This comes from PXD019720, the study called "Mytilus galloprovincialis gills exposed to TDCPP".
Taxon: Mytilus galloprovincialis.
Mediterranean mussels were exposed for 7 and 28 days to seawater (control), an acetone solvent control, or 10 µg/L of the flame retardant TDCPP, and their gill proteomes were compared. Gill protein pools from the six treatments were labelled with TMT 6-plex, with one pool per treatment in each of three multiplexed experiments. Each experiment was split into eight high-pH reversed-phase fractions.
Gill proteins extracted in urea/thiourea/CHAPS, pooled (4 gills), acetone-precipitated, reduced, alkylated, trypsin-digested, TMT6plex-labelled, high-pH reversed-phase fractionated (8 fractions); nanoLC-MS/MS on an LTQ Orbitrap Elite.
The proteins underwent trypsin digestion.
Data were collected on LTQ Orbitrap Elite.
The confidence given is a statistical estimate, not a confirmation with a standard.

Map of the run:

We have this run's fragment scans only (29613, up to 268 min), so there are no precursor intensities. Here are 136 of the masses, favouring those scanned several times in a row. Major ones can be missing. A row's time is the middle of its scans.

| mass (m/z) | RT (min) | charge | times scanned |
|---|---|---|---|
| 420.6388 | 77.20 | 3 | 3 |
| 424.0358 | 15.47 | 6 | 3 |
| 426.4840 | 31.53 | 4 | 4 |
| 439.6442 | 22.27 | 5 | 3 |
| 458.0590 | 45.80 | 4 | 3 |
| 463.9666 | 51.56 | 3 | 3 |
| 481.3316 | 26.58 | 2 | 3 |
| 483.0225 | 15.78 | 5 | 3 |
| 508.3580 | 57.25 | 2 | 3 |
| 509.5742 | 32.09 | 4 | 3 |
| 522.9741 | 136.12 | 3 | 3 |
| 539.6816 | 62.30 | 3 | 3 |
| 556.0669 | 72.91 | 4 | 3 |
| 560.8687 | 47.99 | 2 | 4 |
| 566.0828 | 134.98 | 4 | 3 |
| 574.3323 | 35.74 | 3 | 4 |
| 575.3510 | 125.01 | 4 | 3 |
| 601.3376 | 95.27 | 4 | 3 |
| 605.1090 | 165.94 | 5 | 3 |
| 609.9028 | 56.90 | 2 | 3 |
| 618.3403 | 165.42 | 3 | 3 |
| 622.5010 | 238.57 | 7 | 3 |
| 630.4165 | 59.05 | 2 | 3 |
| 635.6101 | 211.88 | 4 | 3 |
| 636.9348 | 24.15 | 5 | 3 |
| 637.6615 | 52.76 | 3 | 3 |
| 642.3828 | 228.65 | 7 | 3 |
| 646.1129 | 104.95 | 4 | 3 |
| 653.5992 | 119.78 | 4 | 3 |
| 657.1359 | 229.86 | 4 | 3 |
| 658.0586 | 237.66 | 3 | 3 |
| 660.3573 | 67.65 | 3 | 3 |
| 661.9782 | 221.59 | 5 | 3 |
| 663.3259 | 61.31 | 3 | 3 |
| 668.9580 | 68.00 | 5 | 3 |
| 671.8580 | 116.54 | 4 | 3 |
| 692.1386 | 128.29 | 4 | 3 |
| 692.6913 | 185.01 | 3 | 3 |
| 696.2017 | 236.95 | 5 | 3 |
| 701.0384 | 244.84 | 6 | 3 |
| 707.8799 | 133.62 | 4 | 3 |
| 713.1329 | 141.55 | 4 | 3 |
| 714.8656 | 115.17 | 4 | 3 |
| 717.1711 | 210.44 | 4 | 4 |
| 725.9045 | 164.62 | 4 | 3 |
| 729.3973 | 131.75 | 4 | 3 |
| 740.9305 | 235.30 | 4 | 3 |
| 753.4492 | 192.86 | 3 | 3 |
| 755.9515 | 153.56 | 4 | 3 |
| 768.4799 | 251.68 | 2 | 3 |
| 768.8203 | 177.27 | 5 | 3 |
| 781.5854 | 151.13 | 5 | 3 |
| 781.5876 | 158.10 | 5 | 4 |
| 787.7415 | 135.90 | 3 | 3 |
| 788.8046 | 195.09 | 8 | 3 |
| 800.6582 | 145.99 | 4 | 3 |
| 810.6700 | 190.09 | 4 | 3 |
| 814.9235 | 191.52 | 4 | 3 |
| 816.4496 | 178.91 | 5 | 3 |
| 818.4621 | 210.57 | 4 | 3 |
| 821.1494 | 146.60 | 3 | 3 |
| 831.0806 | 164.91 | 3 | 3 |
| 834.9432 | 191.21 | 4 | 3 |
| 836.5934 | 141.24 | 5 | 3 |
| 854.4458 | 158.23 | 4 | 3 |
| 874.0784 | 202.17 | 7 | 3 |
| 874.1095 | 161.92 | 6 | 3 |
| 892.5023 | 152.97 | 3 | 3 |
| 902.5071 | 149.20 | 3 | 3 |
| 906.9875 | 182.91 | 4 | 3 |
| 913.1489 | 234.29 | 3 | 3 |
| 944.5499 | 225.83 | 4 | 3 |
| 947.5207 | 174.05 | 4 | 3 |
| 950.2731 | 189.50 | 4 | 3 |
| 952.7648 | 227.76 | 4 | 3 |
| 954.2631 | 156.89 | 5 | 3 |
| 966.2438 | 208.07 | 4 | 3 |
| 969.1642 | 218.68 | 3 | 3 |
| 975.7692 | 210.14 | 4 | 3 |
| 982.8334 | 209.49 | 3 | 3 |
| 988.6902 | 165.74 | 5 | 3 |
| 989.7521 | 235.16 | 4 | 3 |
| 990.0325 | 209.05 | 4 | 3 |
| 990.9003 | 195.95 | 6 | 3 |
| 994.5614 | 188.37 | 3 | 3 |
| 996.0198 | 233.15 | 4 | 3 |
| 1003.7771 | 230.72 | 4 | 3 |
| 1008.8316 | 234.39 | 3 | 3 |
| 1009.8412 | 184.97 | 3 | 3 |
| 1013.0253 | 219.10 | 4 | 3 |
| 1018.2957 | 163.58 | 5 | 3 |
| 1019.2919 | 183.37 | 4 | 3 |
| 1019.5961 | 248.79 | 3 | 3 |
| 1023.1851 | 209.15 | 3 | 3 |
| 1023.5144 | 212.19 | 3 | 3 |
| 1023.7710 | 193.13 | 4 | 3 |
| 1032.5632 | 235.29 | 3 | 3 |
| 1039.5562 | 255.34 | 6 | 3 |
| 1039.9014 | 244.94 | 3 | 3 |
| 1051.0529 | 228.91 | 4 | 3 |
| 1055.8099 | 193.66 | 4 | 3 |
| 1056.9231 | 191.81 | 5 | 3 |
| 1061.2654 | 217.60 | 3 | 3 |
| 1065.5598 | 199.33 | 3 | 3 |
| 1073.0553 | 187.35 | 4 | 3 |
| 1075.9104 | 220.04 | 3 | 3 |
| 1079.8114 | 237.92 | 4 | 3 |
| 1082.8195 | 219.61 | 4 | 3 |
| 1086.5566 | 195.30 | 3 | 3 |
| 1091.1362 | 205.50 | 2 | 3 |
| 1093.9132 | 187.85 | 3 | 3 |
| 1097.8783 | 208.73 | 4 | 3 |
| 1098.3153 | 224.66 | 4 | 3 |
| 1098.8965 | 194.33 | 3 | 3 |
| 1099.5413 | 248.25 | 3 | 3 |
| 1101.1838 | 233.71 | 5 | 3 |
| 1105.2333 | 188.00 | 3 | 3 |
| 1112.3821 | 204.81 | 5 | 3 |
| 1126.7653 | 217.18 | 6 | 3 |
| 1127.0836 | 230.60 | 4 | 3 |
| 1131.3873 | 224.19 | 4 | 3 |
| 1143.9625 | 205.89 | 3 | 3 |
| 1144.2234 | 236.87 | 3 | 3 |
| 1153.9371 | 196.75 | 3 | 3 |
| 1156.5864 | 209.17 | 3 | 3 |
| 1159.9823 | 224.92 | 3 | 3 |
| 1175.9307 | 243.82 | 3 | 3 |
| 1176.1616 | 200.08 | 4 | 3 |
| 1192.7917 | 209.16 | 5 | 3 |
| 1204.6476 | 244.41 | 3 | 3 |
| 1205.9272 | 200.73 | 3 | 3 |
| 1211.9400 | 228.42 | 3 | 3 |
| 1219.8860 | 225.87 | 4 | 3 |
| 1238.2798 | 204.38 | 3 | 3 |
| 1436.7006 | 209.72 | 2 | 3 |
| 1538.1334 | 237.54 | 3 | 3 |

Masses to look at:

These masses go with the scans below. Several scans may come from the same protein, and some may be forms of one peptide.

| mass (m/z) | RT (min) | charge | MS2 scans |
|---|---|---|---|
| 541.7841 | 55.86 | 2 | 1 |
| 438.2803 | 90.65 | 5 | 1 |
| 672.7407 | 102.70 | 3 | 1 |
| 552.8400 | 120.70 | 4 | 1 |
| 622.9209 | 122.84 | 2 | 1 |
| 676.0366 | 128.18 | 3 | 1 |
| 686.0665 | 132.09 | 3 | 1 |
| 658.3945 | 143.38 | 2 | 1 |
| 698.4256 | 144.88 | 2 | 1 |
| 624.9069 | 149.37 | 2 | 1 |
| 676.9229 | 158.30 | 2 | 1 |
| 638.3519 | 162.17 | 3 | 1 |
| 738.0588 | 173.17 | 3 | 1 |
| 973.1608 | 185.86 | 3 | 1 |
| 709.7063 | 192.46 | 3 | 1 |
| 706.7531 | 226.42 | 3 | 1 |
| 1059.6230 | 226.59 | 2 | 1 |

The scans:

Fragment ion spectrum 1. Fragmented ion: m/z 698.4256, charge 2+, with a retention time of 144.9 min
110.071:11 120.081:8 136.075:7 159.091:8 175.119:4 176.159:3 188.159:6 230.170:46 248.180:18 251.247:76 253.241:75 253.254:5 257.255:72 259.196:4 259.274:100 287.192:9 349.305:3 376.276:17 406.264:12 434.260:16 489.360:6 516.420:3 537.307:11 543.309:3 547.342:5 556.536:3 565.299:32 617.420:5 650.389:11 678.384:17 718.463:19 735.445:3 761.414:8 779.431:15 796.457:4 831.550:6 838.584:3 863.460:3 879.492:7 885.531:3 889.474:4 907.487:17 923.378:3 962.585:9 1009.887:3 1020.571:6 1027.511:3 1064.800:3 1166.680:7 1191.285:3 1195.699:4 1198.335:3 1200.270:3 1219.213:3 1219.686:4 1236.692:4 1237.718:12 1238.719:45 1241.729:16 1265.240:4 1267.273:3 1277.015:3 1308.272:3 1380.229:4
Likeliest peptide: [+229.1629]-GFMITQLK[+229.1629]
Confidence in the match: high
Other possibilities: none
Protein: Nucleoside-diphosphate kinase (MGAL_10B068071, A0A8B6C6M3)
Peak assignments: 376.276 -> y1, 489.360 -> y2, 617.420 -> y3, 718.463 -> y4, 831.550 -> y5, 962.585 -> y6, 287.192 -> b1, 434.260 -> b2, 565.299 -> b3, 678.384 -> b4, 779.431 -> b5, 907.487 -> b6, 1020.571 -> b7, 761.414 -> b5-H2O, 889.474 -> b6-H2O, 259.196 -> a1, 406.264 -> a2, 537.307 -> a3, 650.389 -> a4, 879.492 -> a6, 120.081 -> immonium F, 230.170 -> intact tag

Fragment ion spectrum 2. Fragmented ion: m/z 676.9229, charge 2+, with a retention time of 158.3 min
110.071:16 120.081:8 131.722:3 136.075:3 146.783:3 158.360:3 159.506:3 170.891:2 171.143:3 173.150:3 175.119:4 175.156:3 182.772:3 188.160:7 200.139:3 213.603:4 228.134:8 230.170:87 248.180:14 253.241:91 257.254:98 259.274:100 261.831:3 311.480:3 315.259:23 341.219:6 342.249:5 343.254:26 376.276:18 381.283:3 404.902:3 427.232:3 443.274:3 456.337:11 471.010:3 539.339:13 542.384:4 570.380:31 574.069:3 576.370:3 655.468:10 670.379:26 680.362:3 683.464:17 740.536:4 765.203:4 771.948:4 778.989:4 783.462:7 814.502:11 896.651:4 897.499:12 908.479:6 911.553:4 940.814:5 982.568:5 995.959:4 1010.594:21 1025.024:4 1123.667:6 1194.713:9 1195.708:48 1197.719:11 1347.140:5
Likeliest peptide: [+229.1629]-LLNIMYK[+229.1629]
Confidence in the match: high
Other possibilities: none
Protein: Metalloendopeptidase (MGAL_10B004152, A0A8B6E575)
Peak assignments: 376.276 -> y1, 539.339 -> y2, 670.379 -> y3, 783.462 -> y4, 897.499 -> y5, 1010.594 -> y6, 343.254 -> b1, 456.337 -> b2, 570.380 -> b3, 683.464 -> b4, 814.502 -> b5, 315.259 -> a1, 542.384 -> a3, 655.468 -> a4, 341.219 -> LNI internal, 136.075 -> immonium Y, 230.170 -> intact tag

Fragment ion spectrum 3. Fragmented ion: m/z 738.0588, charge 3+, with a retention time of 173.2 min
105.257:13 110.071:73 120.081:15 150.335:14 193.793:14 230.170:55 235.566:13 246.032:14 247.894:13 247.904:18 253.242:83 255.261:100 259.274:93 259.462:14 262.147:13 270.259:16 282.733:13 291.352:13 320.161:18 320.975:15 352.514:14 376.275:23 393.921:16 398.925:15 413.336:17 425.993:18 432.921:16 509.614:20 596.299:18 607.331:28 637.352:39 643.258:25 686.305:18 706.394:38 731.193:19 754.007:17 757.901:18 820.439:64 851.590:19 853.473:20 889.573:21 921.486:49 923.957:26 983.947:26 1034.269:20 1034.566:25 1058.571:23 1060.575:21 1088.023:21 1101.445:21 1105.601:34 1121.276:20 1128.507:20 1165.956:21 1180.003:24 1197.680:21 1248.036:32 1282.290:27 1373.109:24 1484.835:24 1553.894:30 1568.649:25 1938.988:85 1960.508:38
Likeliest peptide: [+229.1629]-TFEVNTLAHFWTC[+57.0215]K[+229.1629]
Confidence in the match: high
Other possibilities: none
Protein: All-trans-retinol dehydrogenase (NAD+) (MGAL_10B071857, A0A8B6CKL4)
Peak assignments: 376.275 -> y1, 637.352 -> y3, 607.331 -> b3, 706.394 -> b4, 820.439 -> b5, 921.486 -> b6, 1034.566 -> b7, 1105.601 -> b8, 110.071 -> immonium H, 120.081 -> immonium F, 230.170 -> intact tag

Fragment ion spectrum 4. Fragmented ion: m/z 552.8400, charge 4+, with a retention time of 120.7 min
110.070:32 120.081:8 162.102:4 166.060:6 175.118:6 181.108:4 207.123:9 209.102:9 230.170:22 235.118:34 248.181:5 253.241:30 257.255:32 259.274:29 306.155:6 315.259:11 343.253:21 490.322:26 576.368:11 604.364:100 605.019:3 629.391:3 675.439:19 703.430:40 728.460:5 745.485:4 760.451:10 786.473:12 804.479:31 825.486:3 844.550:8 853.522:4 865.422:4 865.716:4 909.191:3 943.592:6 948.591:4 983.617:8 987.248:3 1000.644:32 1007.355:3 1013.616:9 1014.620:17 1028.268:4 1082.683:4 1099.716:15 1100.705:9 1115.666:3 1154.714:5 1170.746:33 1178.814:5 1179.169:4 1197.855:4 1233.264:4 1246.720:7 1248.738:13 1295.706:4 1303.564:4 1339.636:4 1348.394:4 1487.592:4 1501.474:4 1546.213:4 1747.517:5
Likeliest peptide: [+229.1629]-IFNVTPHAVGVVVNK[+229.1629]R
Confidence in the match: high
Other possibilities: none
Protein: Large ribosomal subunit protein eL21 (MGAL_10B025907, A0A8B6DM16)
Peak assignments: 175.118 -> y1, 745.485 -> y4, 844.550 -> y5, 1000.644 -> y7, 1099.716 -> y8, 1170.746 -> y9, 343.253 -> b1, 490.322 -> b2, 604.364 -> b3, 703.430 -> b4, 804.479 -> b5, 629.391 -> y3-NH3, 728.460 -> y4-NH3, 983.617 -> y7-NH3, 1082.683 -> y8-NH3, 786.473 -> b5-H2O, 315.259 -> a1, 576.368 -> a3, 675.439 -> a4, 181.108 -> HA-CO internal, 207.123 -> PH-CO internal, 209.102 -> HA internal, 235.118 -> PH internal, 306.155 -> PHA internal, 110.070 -> immonium H, 120.081 -> immonium F, 230.170 -> intact tag

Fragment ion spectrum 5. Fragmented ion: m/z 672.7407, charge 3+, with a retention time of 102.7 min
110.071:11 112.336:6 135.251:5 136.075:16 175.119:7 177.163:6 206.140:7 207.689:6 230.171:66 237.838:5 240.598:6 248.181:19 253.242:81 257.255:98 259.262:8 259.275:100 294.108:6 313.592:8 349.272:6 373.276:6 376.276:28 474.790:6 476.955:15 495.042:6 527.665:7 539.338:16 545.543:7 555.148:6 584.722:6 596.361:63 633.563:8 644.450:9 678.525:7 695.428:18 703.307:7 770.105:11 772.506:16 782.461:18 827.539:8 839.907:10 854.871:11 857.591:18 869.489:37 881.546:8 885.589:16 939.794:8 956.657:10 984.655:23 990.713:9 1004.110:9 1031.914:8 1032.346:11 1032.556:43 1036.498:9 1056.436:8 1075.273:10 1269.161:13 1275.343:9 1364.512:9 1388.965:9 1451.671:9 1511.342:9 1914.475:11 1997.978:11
Likeliest peptide: [+229.1629]-K[+229.1629]GQLVYSSVGYK[+229.1629]
Confidence in the match: high
Other possibilities: none
Protein: Poly [ADP-ribose] polymerase (MGAL_10B060864, A0A8B6H758)
Peak assignments: 376.276 -> y1, 539.338 -> y2, 596.361 -> y3, 695.428 -> y4, 782.461 -> y5, 869.489 -> y6, 1032.556 -> y7, 644.450 -> b2, 772.506 -> b3, 885.589 -> b4, 984.655 -> b5, 857.591 -> a4, 136.075 -> immonium Y, 230.171 -> intact tag

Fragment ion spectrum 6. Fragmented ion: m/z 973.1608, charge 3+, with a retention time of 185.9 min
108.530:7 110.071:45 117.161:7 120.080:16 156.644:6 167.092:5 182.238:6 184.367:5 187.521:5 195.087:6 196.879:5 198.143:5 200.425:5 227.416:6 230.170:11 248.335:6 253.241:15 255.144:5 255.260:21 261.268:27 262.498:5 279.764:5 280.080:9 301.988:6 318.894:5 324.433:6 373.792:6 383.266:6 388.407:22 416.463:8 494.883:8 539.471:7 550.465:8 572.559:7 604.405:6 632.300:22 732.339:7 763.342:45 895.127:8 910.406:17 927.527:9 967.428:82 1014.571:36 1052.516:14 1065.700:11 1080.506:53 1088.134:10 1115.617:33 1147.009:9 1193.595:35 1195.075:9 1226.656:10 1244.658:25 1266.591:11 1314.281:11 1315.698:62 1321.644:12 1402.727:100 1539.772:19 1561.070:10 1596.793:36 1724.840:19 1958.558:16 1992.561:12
Likeliest peptide: [+229.1629]-AC[+57.0215]GNMFGLLQGHSAETSGGLLMALPR
Confidence in the match: high
Other possibilities: none
Protein: Selenide, water dikinase (MGAL_10B046055, A0A8B6EP28)
Peak assignments: 1014.571 -> y10, 1115.617 -> y11, 1244.658 -> y12, 1315.698 -> y13, 1402.727 -> y14, 1539.772 -> y15, 1596.793 -> y16, 632.300 -> b4, 763.342 -> b5, 910.406 -> b6, 967.428 -> b7, 1080.506 -> b8, 1193.595 -> b9, 1321.644 -> b10, 255.144 -> y2-NH3, 1226.656 -> y12-H2O, 1052.516 -> a8, 167.092 -> GH-CO internal, 195.087 -> GH internal, 110.071 -> immonium H, 120.080 -> immonium F, 230.170 -> intact tag

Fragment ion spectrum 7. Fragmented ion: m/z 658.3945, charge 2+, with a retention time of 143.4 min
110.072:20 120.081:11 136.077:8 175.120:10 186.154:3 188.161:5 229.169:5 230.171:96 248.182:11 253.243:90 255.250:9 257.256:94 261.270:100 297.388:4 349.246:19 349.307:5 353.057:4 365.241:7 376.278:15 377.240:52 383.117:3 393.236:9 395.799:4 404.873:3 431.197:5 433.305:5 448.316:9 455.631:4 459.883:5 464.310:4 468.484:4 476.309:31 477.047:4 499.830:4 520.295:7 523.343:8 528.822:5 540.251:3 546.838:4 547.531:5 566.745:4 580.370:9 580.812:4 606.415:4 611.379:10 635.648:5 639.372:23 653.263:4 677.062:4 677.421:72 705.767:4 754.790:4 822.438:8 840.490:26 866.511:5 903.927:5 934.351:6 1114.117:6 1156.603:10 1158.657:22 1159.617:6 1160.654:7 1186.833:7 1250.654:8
Likeliest peptide: [+229.1629]-FVYPGFK[+229.1629]
Confidence in the match: high
Other possibilities: none
Protein: Protein scribble (MGAL_10B085492, A0A8B6F0T3)
Peak assignments: 376.278 -> y1, 523.343 -> y2, 580.370 -> y3, 677.421 -> y4, 840.490 -> y5, 377.240 -> b1, 476.309 -> b2, 639.372 -> b3, 349.246 -> a1, 448.316 -> a2, 611.379 -> a3, 120.081 -> immonium F, 136.077 -> immonium Y, 230.171 -> intact tag

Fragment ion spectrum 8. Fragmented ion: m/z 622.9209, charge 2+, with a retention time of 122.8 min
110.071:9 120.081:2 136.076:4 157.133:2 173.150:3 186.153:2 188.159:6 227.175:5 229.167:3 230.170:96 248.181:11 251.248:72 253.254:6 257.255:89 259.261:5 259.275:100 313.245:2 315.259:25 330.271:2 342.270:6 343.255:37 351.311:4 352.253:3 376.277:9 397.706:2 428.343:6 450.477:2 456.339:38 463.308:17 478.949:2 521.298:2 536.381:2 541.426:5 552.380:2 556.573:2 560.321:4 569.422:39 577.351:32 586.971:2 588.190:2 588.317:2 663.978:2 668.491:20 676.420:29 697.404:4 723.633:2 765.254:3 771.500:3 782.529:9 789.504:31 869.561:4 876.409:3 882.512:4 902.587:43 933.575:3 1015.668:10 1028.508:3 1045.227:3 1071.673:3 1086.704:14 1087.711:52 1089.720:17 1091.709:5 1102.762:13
Likeliest peptide: [+229.1629]-ILLVNSK[+229.1629]
Confidence in the match: fairly high
Other possibilities: none
Protein: Protein scribble (MGAL_10B085492, A0A8B6F0T3)
Peak assignments: 376.277 -> y1, 463.308 -> y2, 577.351 -> y3, 676.420 -> y4, 789.504 -> y5, 902.587 -> y6, 343.255 -> b1, 456.339 -> b2, 569.422 -> b3, 668.491 -> b4, 782.529 -> b5, 869.561 -> b6, 560.321 -> y3-NH3, 771.500 -> y5-H2O, 315.259 -> a1, 428.343 -> a2, 541.426 -> a3, 230.170 -> intact tag

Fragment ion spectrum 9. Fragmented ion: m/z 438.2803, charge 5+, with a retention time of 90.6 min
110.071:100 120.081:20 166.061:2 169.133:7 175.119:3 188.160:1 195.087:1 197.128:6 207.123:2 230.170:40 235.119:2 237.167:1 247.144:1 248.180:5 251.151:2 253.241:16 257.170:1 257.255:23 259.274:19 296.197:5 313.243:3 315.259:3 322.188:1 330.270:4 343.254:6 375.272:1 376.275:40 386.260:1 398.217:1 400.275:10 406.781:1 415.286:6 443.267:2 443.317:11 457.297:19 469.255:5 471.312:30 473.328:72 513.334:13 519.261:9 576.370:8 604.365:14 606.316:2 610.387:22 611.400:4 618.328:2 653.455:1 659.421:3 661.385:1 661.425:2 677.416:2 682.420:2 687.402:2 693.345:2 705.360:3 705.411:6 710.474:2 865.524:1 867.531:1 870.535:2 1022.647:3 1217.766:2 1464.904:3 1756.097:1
Likeliest peptide: [+229.1629]-IGAHGK[+229.1629]PVVFLHPK[+229.1629]
Confidence in the match: high
Other possibilities: none
Protein: Methylmalonyl-CoA epimerase, mitochondrial (MGAL_10B055884, A0A8B6GJD7)
Peak assignments: 376.275 -> y1, 473.328 -> y2, 237.167 -> y2 2+, 610.387 -> y3, 870.535 -> y5, 343.254 -> b1, 400.275 -> b2, 471.312 -> b3, 1022.647 -> b6, 659.421 -> b9 2+, 1464.904 -> b10, 315.259 -> a1, 443.317 -> a3, 169.133 -> PV-CO internal, 195.087 -> HG internal, 197.128 -> PV internal, 207.123 -> HP-CO internal, 235.119 -> HP internal, 247.144 -> VF internal, 251.151 -> LH internal, 296.197 -> PVV internal, 398.217 -> FLH internal, 415.286 -> GK[+229.1629] internal, 443.267 -> PVVF internal, 653.455 -> K[+229.1629]PVV internal, 110.071 -> immonium H, 120.081 -> immonium F, 230.170 -> intact tag

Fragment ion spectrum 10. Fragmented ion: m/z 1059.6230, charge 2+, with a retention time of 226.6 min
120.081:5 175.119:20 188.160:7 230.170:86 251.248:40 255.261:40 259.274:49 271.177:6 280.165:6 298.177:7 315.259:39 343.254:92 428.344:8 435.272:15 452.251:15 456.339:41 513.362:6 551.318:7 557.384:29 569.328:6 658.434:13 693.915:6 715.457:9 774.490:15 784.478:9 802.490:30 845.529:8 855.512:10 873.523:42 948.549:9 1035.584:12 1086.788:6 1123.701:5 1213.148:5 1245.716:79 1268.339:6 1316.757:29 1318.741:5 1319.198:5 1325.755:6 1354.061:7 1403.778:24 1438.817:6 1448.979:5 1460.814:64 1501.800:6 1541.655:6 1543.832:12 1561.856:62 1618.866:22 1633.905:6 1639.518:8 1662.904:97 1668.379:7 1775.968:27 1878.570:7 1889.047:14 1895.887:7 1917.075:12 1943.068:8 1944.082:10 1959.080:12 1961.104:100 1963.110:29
Likeliest peptide: [+229.1629]-LITTGSAPLSATVLEFLR
Confidence in the match: high
Other possibilities: none
Protein: Long-chain-fatty-acid--CoA ligase (MGAL_10B018154, A0A8B6BMF4)
Peak assignments: 175.119 -> y1, 435.272 -> y3, 948.549 -> y8, 1035.584 -> y9, 1245.716 -> y11, 1316.757 -> y12, 1403.778 -> y13, 1460.814 -> y14, 1561.856 -> y15, 1662.904 -> y16, 343.254 -> b1, 456.339 -> b2, 557.384 -> b3, 658.434 -> b4, 715.457 -> b5, 802.490 -> b6, 873.523 -> b7, 271.177 -> y2-NH3, 784.478 -> b6-H2O, 855.512 -> b7-H2O, 315.259 -> a1, 428.344 -> a2, 774.490 -> a6, 845.529 -> a7, 280.165 -> PLS-H2O internal, 298.177 -> PLS internal, 569.328 -> PLSATV internal, 120.081 -> immonium F, 230.170 -> intact tag

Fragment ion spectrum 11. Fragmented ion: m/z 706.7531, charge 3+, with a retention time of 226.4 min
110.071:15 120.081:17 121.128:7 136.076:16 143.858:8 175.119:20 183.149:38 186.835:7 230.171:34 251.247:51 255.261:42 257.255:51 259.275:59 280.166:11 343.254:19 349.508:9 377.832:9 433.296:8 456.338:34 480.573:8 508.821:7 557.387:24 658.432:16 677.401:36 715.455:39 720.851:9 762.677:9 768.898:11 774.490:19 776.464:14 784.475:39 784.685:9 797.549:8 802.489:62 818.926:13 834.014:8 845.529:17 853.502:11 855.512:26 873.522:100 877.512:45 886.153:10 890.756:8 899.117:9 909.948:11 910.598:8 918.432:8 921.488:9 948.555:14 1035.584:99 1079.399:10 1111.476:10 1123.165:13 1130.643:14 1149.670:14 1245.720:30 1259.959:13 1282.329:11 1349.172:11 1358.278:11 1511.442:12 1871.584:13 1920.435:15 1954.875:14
The same neutral mass as scan 10, at another charge and at about the same time. Shared peaks include scan 10's b4, b5, b6, b7, y1, y8, y9 and y11.
Likeliest peptide: [+229.1629]-LITTGSAPLSATVLEFLR
Confidence in the match: high
Other possibilities: none
Protein: Long-chain-fatty-acid--CoA ligase (MGAL_10B018154, A0A8B6BMF4)
Peak assignments: 175.119 -> y1, 677.401 -> y5, 776.464 -> y6, 877.512 -> y7, 948.555 -> y8, 1035.584 -> y9, 1245.720 -> y11, 343.254 -> b1, 456.338 -> b2, 557.387 -> b3, 658.432 -> b4, 715.455 -> b5, 802.489 -> b6, 873.522 -> b7, 784.475 -> b6-H2O, 855.512 -> b7-H2O, 774.490 -> a6, 845.529 -> a7, 120.081 -> immonium F, 230.171 -> intact tag

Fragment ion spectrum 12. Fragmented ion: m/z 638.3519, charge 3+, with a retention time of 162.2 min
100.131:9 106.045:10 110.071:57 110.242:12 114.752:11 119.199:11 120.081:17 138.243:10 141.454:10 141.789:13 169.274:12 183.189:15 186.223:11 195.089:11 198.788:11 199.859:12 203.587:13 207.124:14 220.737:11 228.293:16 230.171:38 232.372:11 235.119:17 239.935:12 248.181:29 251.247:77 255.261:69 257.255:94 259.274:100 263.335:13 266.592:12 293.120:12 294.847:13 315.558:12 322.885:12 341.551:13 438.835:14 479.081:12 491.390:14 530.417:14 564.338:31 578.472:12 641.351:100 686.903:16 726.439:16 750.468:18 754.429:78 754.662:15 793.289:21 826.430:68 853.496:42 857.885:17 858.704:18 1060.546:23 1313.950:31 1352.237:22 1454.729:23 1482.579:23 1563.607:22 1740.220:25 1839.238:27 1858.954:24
Likeliest peptide: [+229.1629]-FYTLVPHDFGMK[+229.1629]
Confidence in the match: low
Other possibilities: none
Protein: Poly [ADP-ribose] polymerase (MGAL_10B060864, A0A8B6H758), if the peptide is right
Peak assignments: 564.338 -> y3, 826.430 -> y5, 1060.546 -> y7, 641.351 -> b3, 754.429 -> b4, 853.496 -> b5, 726.439 -> a4, 110.071 -> immonium H, 120.081 -> immonium F, 230.171 -> intact tag

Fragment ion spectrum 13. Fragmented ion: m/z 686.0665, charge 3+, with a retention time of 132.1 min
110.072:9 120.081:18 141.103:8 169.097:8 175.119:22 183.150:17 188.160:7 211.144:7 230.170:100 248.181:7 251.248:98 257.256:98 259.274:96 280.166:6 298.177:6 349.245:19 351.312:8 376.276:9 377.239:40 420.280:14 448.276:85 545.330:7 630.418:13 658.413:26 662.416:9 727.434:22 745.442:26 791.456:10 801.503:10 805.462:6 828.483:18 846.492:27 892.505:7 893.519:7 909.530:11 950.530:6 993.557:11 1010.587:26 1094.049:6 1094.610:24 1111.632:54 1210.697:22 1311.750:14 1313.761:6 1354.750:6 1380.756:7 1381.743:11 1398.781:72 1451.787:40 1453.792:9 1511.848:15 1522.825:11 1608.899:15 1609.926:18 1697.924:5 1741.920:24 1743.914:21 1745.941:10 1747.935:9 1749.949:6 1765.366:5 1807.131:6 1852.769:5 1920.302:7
Likeliest peptide: [+229.1629]-FAPISTVTTTEFK[+229.1629]R
Confidence in the match: high
Other possibilities: none
Protein: Hemicentin (MGAL_10B039176, A0A8B6HCL2)
Peak assignments: 175.119 -> y1, 909.530 -> y5, 1010.587 -> y6, 1111.632 -> y7, 1210.697 -> y8, 1311.750 -> y9, 1398.781 -> y10, 377.239 -> b1, 448.276 -> b2, 545.330 -> b3, 658.413 -> b4, 745.442 -> b5, 846.492 -> b6, 662.416 -> y3-NH3, 791.456 -> y4-NH3, 892.505 -> y5-NH3, 993.557 -> y6-NH3, 1094.610 -> y7-NH3, 1380.756 -> y10-H2O, 1381.743 -> y10-NH3, 727.434 -> b5-H2O, 828.483 -> b6-H2O, 349.245 -> a1, 420.280 -> a2, 630.418 -> a4, 141.103 -> AP-CO internal, 169.097 -> AP internal, 183.150 -> PI-CO internal, 211.144 -> PI internal, 280.166 -> PIS-H2O internal, 298.177 -> PIS internal, 120.081 -> immonium F, 230.170 -> intact tag

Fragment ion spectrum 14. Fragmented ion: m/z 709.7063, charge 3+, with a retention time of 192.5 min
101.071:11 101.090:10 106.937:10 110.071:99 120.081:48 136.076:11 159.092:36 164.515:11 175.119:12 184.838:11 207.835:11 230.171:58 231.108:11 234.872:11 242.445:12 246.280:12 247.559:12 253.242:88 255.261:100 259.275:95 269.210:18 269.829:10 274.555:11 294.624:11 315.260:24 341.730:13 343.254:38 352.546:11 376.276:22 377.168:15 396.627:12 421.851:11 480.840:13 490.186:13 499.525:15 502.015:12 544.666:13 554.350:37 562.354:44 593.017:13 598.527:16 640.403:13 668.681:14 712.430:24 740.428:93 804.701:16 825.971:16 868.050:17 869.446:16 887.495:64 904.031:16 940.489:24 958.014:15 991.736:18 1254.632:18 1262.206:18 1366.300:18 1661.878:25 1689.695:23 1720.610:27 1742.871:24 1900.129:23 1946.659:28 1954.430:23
Likeliest peptide: [+229.1629]-IPNWFHYAC[+57.0215]FWK[+229.1629]
Confidence in the match: high
Other possibilities: none
Protein: Poly [ADP-ribose] polymerase (MGAL_10B060864, A0A8B6H758)
Peak assignments: 376.276 -> y1, 562.354 -> y2, 869.446 -> y4, 940.489 -> y5, 343.254 -> b1, 554.350 -> b3, 740.428 -> b4, 887.495 -> b5, 315.260 -> a1, 712.430 -> a4, 110.071 -> immonium H, 120.081 -> immonium F, 136.076 -> immonium Y, 159.092 -> immonium W, 230.171 -> intact tag

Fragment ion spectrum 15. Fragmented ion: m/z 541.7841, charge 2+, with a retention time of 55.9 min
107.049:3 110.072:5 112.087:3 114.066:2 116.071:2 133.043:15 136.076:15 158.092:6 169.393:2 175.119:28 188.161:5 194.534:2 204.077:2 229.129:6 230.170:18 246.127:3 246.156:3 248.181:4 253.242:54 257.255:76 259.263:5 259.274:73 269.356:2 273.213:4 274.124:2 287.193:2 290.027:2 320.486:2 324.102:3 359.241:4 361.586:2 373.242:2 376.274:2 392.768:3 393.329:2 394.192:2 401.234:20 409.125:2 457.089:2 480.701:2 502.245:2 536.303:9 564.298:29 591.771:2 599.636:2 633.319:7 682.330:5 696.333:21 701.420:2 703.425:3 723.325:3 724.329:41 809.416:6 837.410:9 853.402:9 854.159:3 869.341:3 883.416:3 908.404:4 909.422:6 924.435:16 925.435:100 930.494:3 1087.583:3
Likeliest peptide: [+229.1629]-GNYC[+57.0215]IAR
Confidence in the match: high
Other possibilities: none
Protein: Apextrin C-terminal domain-containing protein (AM593_05886, A0A3L5TUL4)
Peak assignments: 175.119 -> y1, 246.156 -> y2, 359.241 -> y3, 682.330 -> y5, 287.193 -> b1, 401.234 -> b2, 564.298 -> b3, 724.329 -> b4, 837.410 -> b5, 158.092 -> y1-NH3, 229.129 -> y2-NH3, 502.245 -> y4-NH3, 373.242 -> a2, 536.303 -> a3, 696.333 -> a4, 809.416 -> a5, 112.087 -> immonium R-NH3, 133.043 -> immonium C(cam), 136.076 -> immonium Y, 230.170 -> intact tag

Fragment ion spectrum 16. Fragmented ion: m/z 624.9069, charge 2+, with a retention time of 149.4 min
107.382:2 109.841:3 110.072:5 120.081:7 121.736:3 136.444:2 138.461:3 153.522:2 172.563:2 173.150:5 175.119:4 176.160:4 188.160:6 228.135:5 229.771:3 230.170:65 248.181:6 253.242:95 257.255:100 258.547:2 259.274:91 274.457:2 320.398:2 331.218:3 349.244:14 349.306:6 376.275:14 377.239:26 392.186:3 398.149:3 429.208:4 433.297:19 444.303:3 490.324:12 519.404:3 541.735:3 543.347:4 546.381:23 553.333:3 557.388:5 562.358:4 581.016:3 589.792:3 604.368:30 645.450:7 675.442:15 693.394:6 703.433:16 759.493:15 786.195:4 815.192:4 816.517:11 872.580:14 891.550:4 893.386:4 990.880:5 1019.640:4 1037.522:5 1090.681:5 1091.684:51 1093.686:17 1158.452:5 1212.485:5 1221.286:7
Likeliest peptide: [+229.1629]-FLNVIGK[+229.1629]
Confidence in the match: fairly high
Other possibilities: none
Protein: Metalloendopeptidase (MGAL_10B004152, A0A8B6E575)
Peak assignments: 376.275 -> y1, 433.297 -> y2, 546.381 -> y3, 645.450 -> y4, 759.493 -> y5, 872.580 -> y6, 377.239 -> b1, 490.324 -> b2, 604.368 -> b3, 703.433 -> b4, 816.517 -> b5, 349.244 -> a1, 675.442 -> a4, 120.081 -> immonium F, 230.170 -> intact tag

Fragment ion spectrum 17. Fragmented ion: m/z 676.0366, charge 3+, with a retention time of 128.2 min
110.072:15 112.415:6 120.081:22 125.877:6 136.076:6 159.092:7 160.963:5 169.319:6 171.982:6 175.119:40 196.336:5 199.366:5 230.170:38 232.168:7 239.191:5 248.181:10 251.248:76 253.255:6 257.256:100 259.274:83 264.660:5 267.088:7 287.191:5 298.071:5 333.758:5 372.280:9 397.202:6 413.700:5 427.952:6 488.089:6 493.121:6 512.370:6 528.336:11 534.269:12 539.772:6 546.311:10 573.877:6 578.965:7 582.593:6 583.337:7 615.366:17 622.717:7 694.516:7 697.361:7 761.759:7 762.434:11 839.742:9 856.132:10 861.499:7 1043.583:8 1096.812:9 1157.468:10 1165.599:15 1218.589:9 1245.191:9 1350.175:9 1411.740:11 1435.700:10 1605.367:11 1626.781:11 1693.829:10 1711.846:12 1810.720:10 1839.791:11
Likeliest peptide: [+229.1629]-GLQSFVNC[+57.0215]K[+229.1629]PFDR
Confidence in the match: high
Other possibilities: none
Protein: E3 ubiquitin-protein ligase HUWE1 (MGAL_10B058464, A0A8B6D2Q9)
Peak assignments: 175.119 -> y1, 534.269 -> y4, 1165.599 -> y7, 1411.740 -> y9, 287.191 -> b1, 528.336 -> b3, 615.366 -> b4, 762.434 -> b5, 861.499 -> b6, 697.361 -> y9-H2O 2+, 372.280 -> a2, 120.081 -> immonium F, 230.170 -> intact tag

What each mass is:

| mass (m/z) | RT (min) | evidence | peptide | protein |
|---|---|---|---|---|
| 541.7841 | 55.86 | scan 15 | [+229.1629]-GNYC[+57.0215]IAR | Apextrin C-terminal domain-containing protein (A0A3L5TUL4) |
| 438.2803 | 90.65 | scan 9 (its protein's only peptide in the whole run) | [+229.1629]-IGAHGK[+229.1629]PVVFLHPK[+229.1629] | Methylmalonyl-CoA epimerase, mitochondrial (A0A8B6GJD7) (rests on one peptide) |
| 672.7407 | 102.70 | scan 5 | [+229.1629]-K[+229.1629]GQLVYSSVGYK[+229.1629] | Poly [ADP-ribose] polymerase (A0A8B6H758) |
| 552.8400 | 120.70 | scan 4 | [+229.1629]-IFNVTPHAVGVVVNK[+229.1629]R | Large ribosomal subunit protein eL21 (A0A8B6DM16) |
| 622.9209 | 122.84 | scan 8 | [+229.1629]-ILLVNSK[+229.1629] | Protein scribble (A0A8B6F0T3) |
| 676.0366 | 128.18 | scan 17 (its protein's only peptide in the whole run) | [+229.1629]-GLQSFVNC[+57.0215]K[+229.1629]PFDR | E3 ubiquitin-protein ligase HUWE1 (A0A8B6D2Q9) (rests on one peptide) |
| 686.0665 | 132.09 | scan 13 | [+229.1629]-FAPISTVTTTEFK[+229.1629]R | Hemicentin (A0A8B6HCL2) |
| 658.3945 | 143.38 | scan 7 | [+229.1629]-FVYPGFK[+229.1629] | Protein scribble (A0A8B6F0T3) |
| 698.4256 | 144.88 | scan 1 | [+229.1629]-GFMITQLK[+229.1629] | Nucleoside-diphosphate kinase (A0A8B6C6M3) |
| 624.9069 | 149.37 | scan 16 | [+229.1629]-FLNVIGK[+229.1629] | Metalloendopeptidase (A0A8B6E575) |
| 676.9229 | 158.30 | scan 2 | [+229.1629]-LLNIMYK[+229.1629] | Metalloendopeptidase (A0A8B6E575) |
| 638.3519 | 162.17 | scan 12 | [+229.1629]-FYTLVPHDFGMK[+229.1629] (uncertain) | Poly [ADP-ribose] polymerase (A0A8B6H758), if the peptide is right |
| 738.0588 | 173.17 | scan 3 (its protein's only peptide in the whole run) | [+229.1629]-TFEVNTLAHFWTC[+57.0215]K[+229.1629] | All-trans-retinol dehydrogenase (NAD+) (A0A8B6CKL4) (rests on one peptide) |
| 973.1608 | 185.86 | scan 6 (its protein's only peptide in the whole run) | [+229.1629]-AC[+57.0215]GNMFGLLQGHSAETSGGLLMALPR | Selenide, water dikinase (A0A8B6EP28) (rests on one peptide) |
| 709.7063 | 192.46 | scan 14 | [+229.1629]-IPNWFHYAC[+57.0215]FWK[+229.1629] | Poly [ADP-ribose] polymerase (A0A8B6H758) |
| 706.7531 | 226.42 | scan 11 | [+229.1629]-LITTGSAPLSATVLEFLR | Long-chain-fatty-acid--CoA ligase (A0A8B6BMF4) |
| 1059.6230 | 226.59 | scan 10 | [+229.1629]-LITTGSAPLSATVLEFLR | Long-chain-fatty-acid--CoA ligase (A0A8B6BMF4) |

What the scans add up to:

- Scans 2 and 16: 2 peptides of Metalloendopeptidase (MGAL_10B004152, A0A8B6E575). These scans cover residues 253-259 and 270-276 of its 291 residues.
- Scans 5 and 14: 2 peptides of Poly [ADP-ribose] polymerase (MGAL_10B060864, A0A8B6H758). These scans cover residues 43-54 and 287-298 of its 988 residues. Scan 12 may belong here too.
- Scans 7 and 8: 2 peptides of Protein scribble (MGAL_10B085492, A0A8B6F0T3). These scans cover residues 868-874 and 992-998 of its 1525 residues.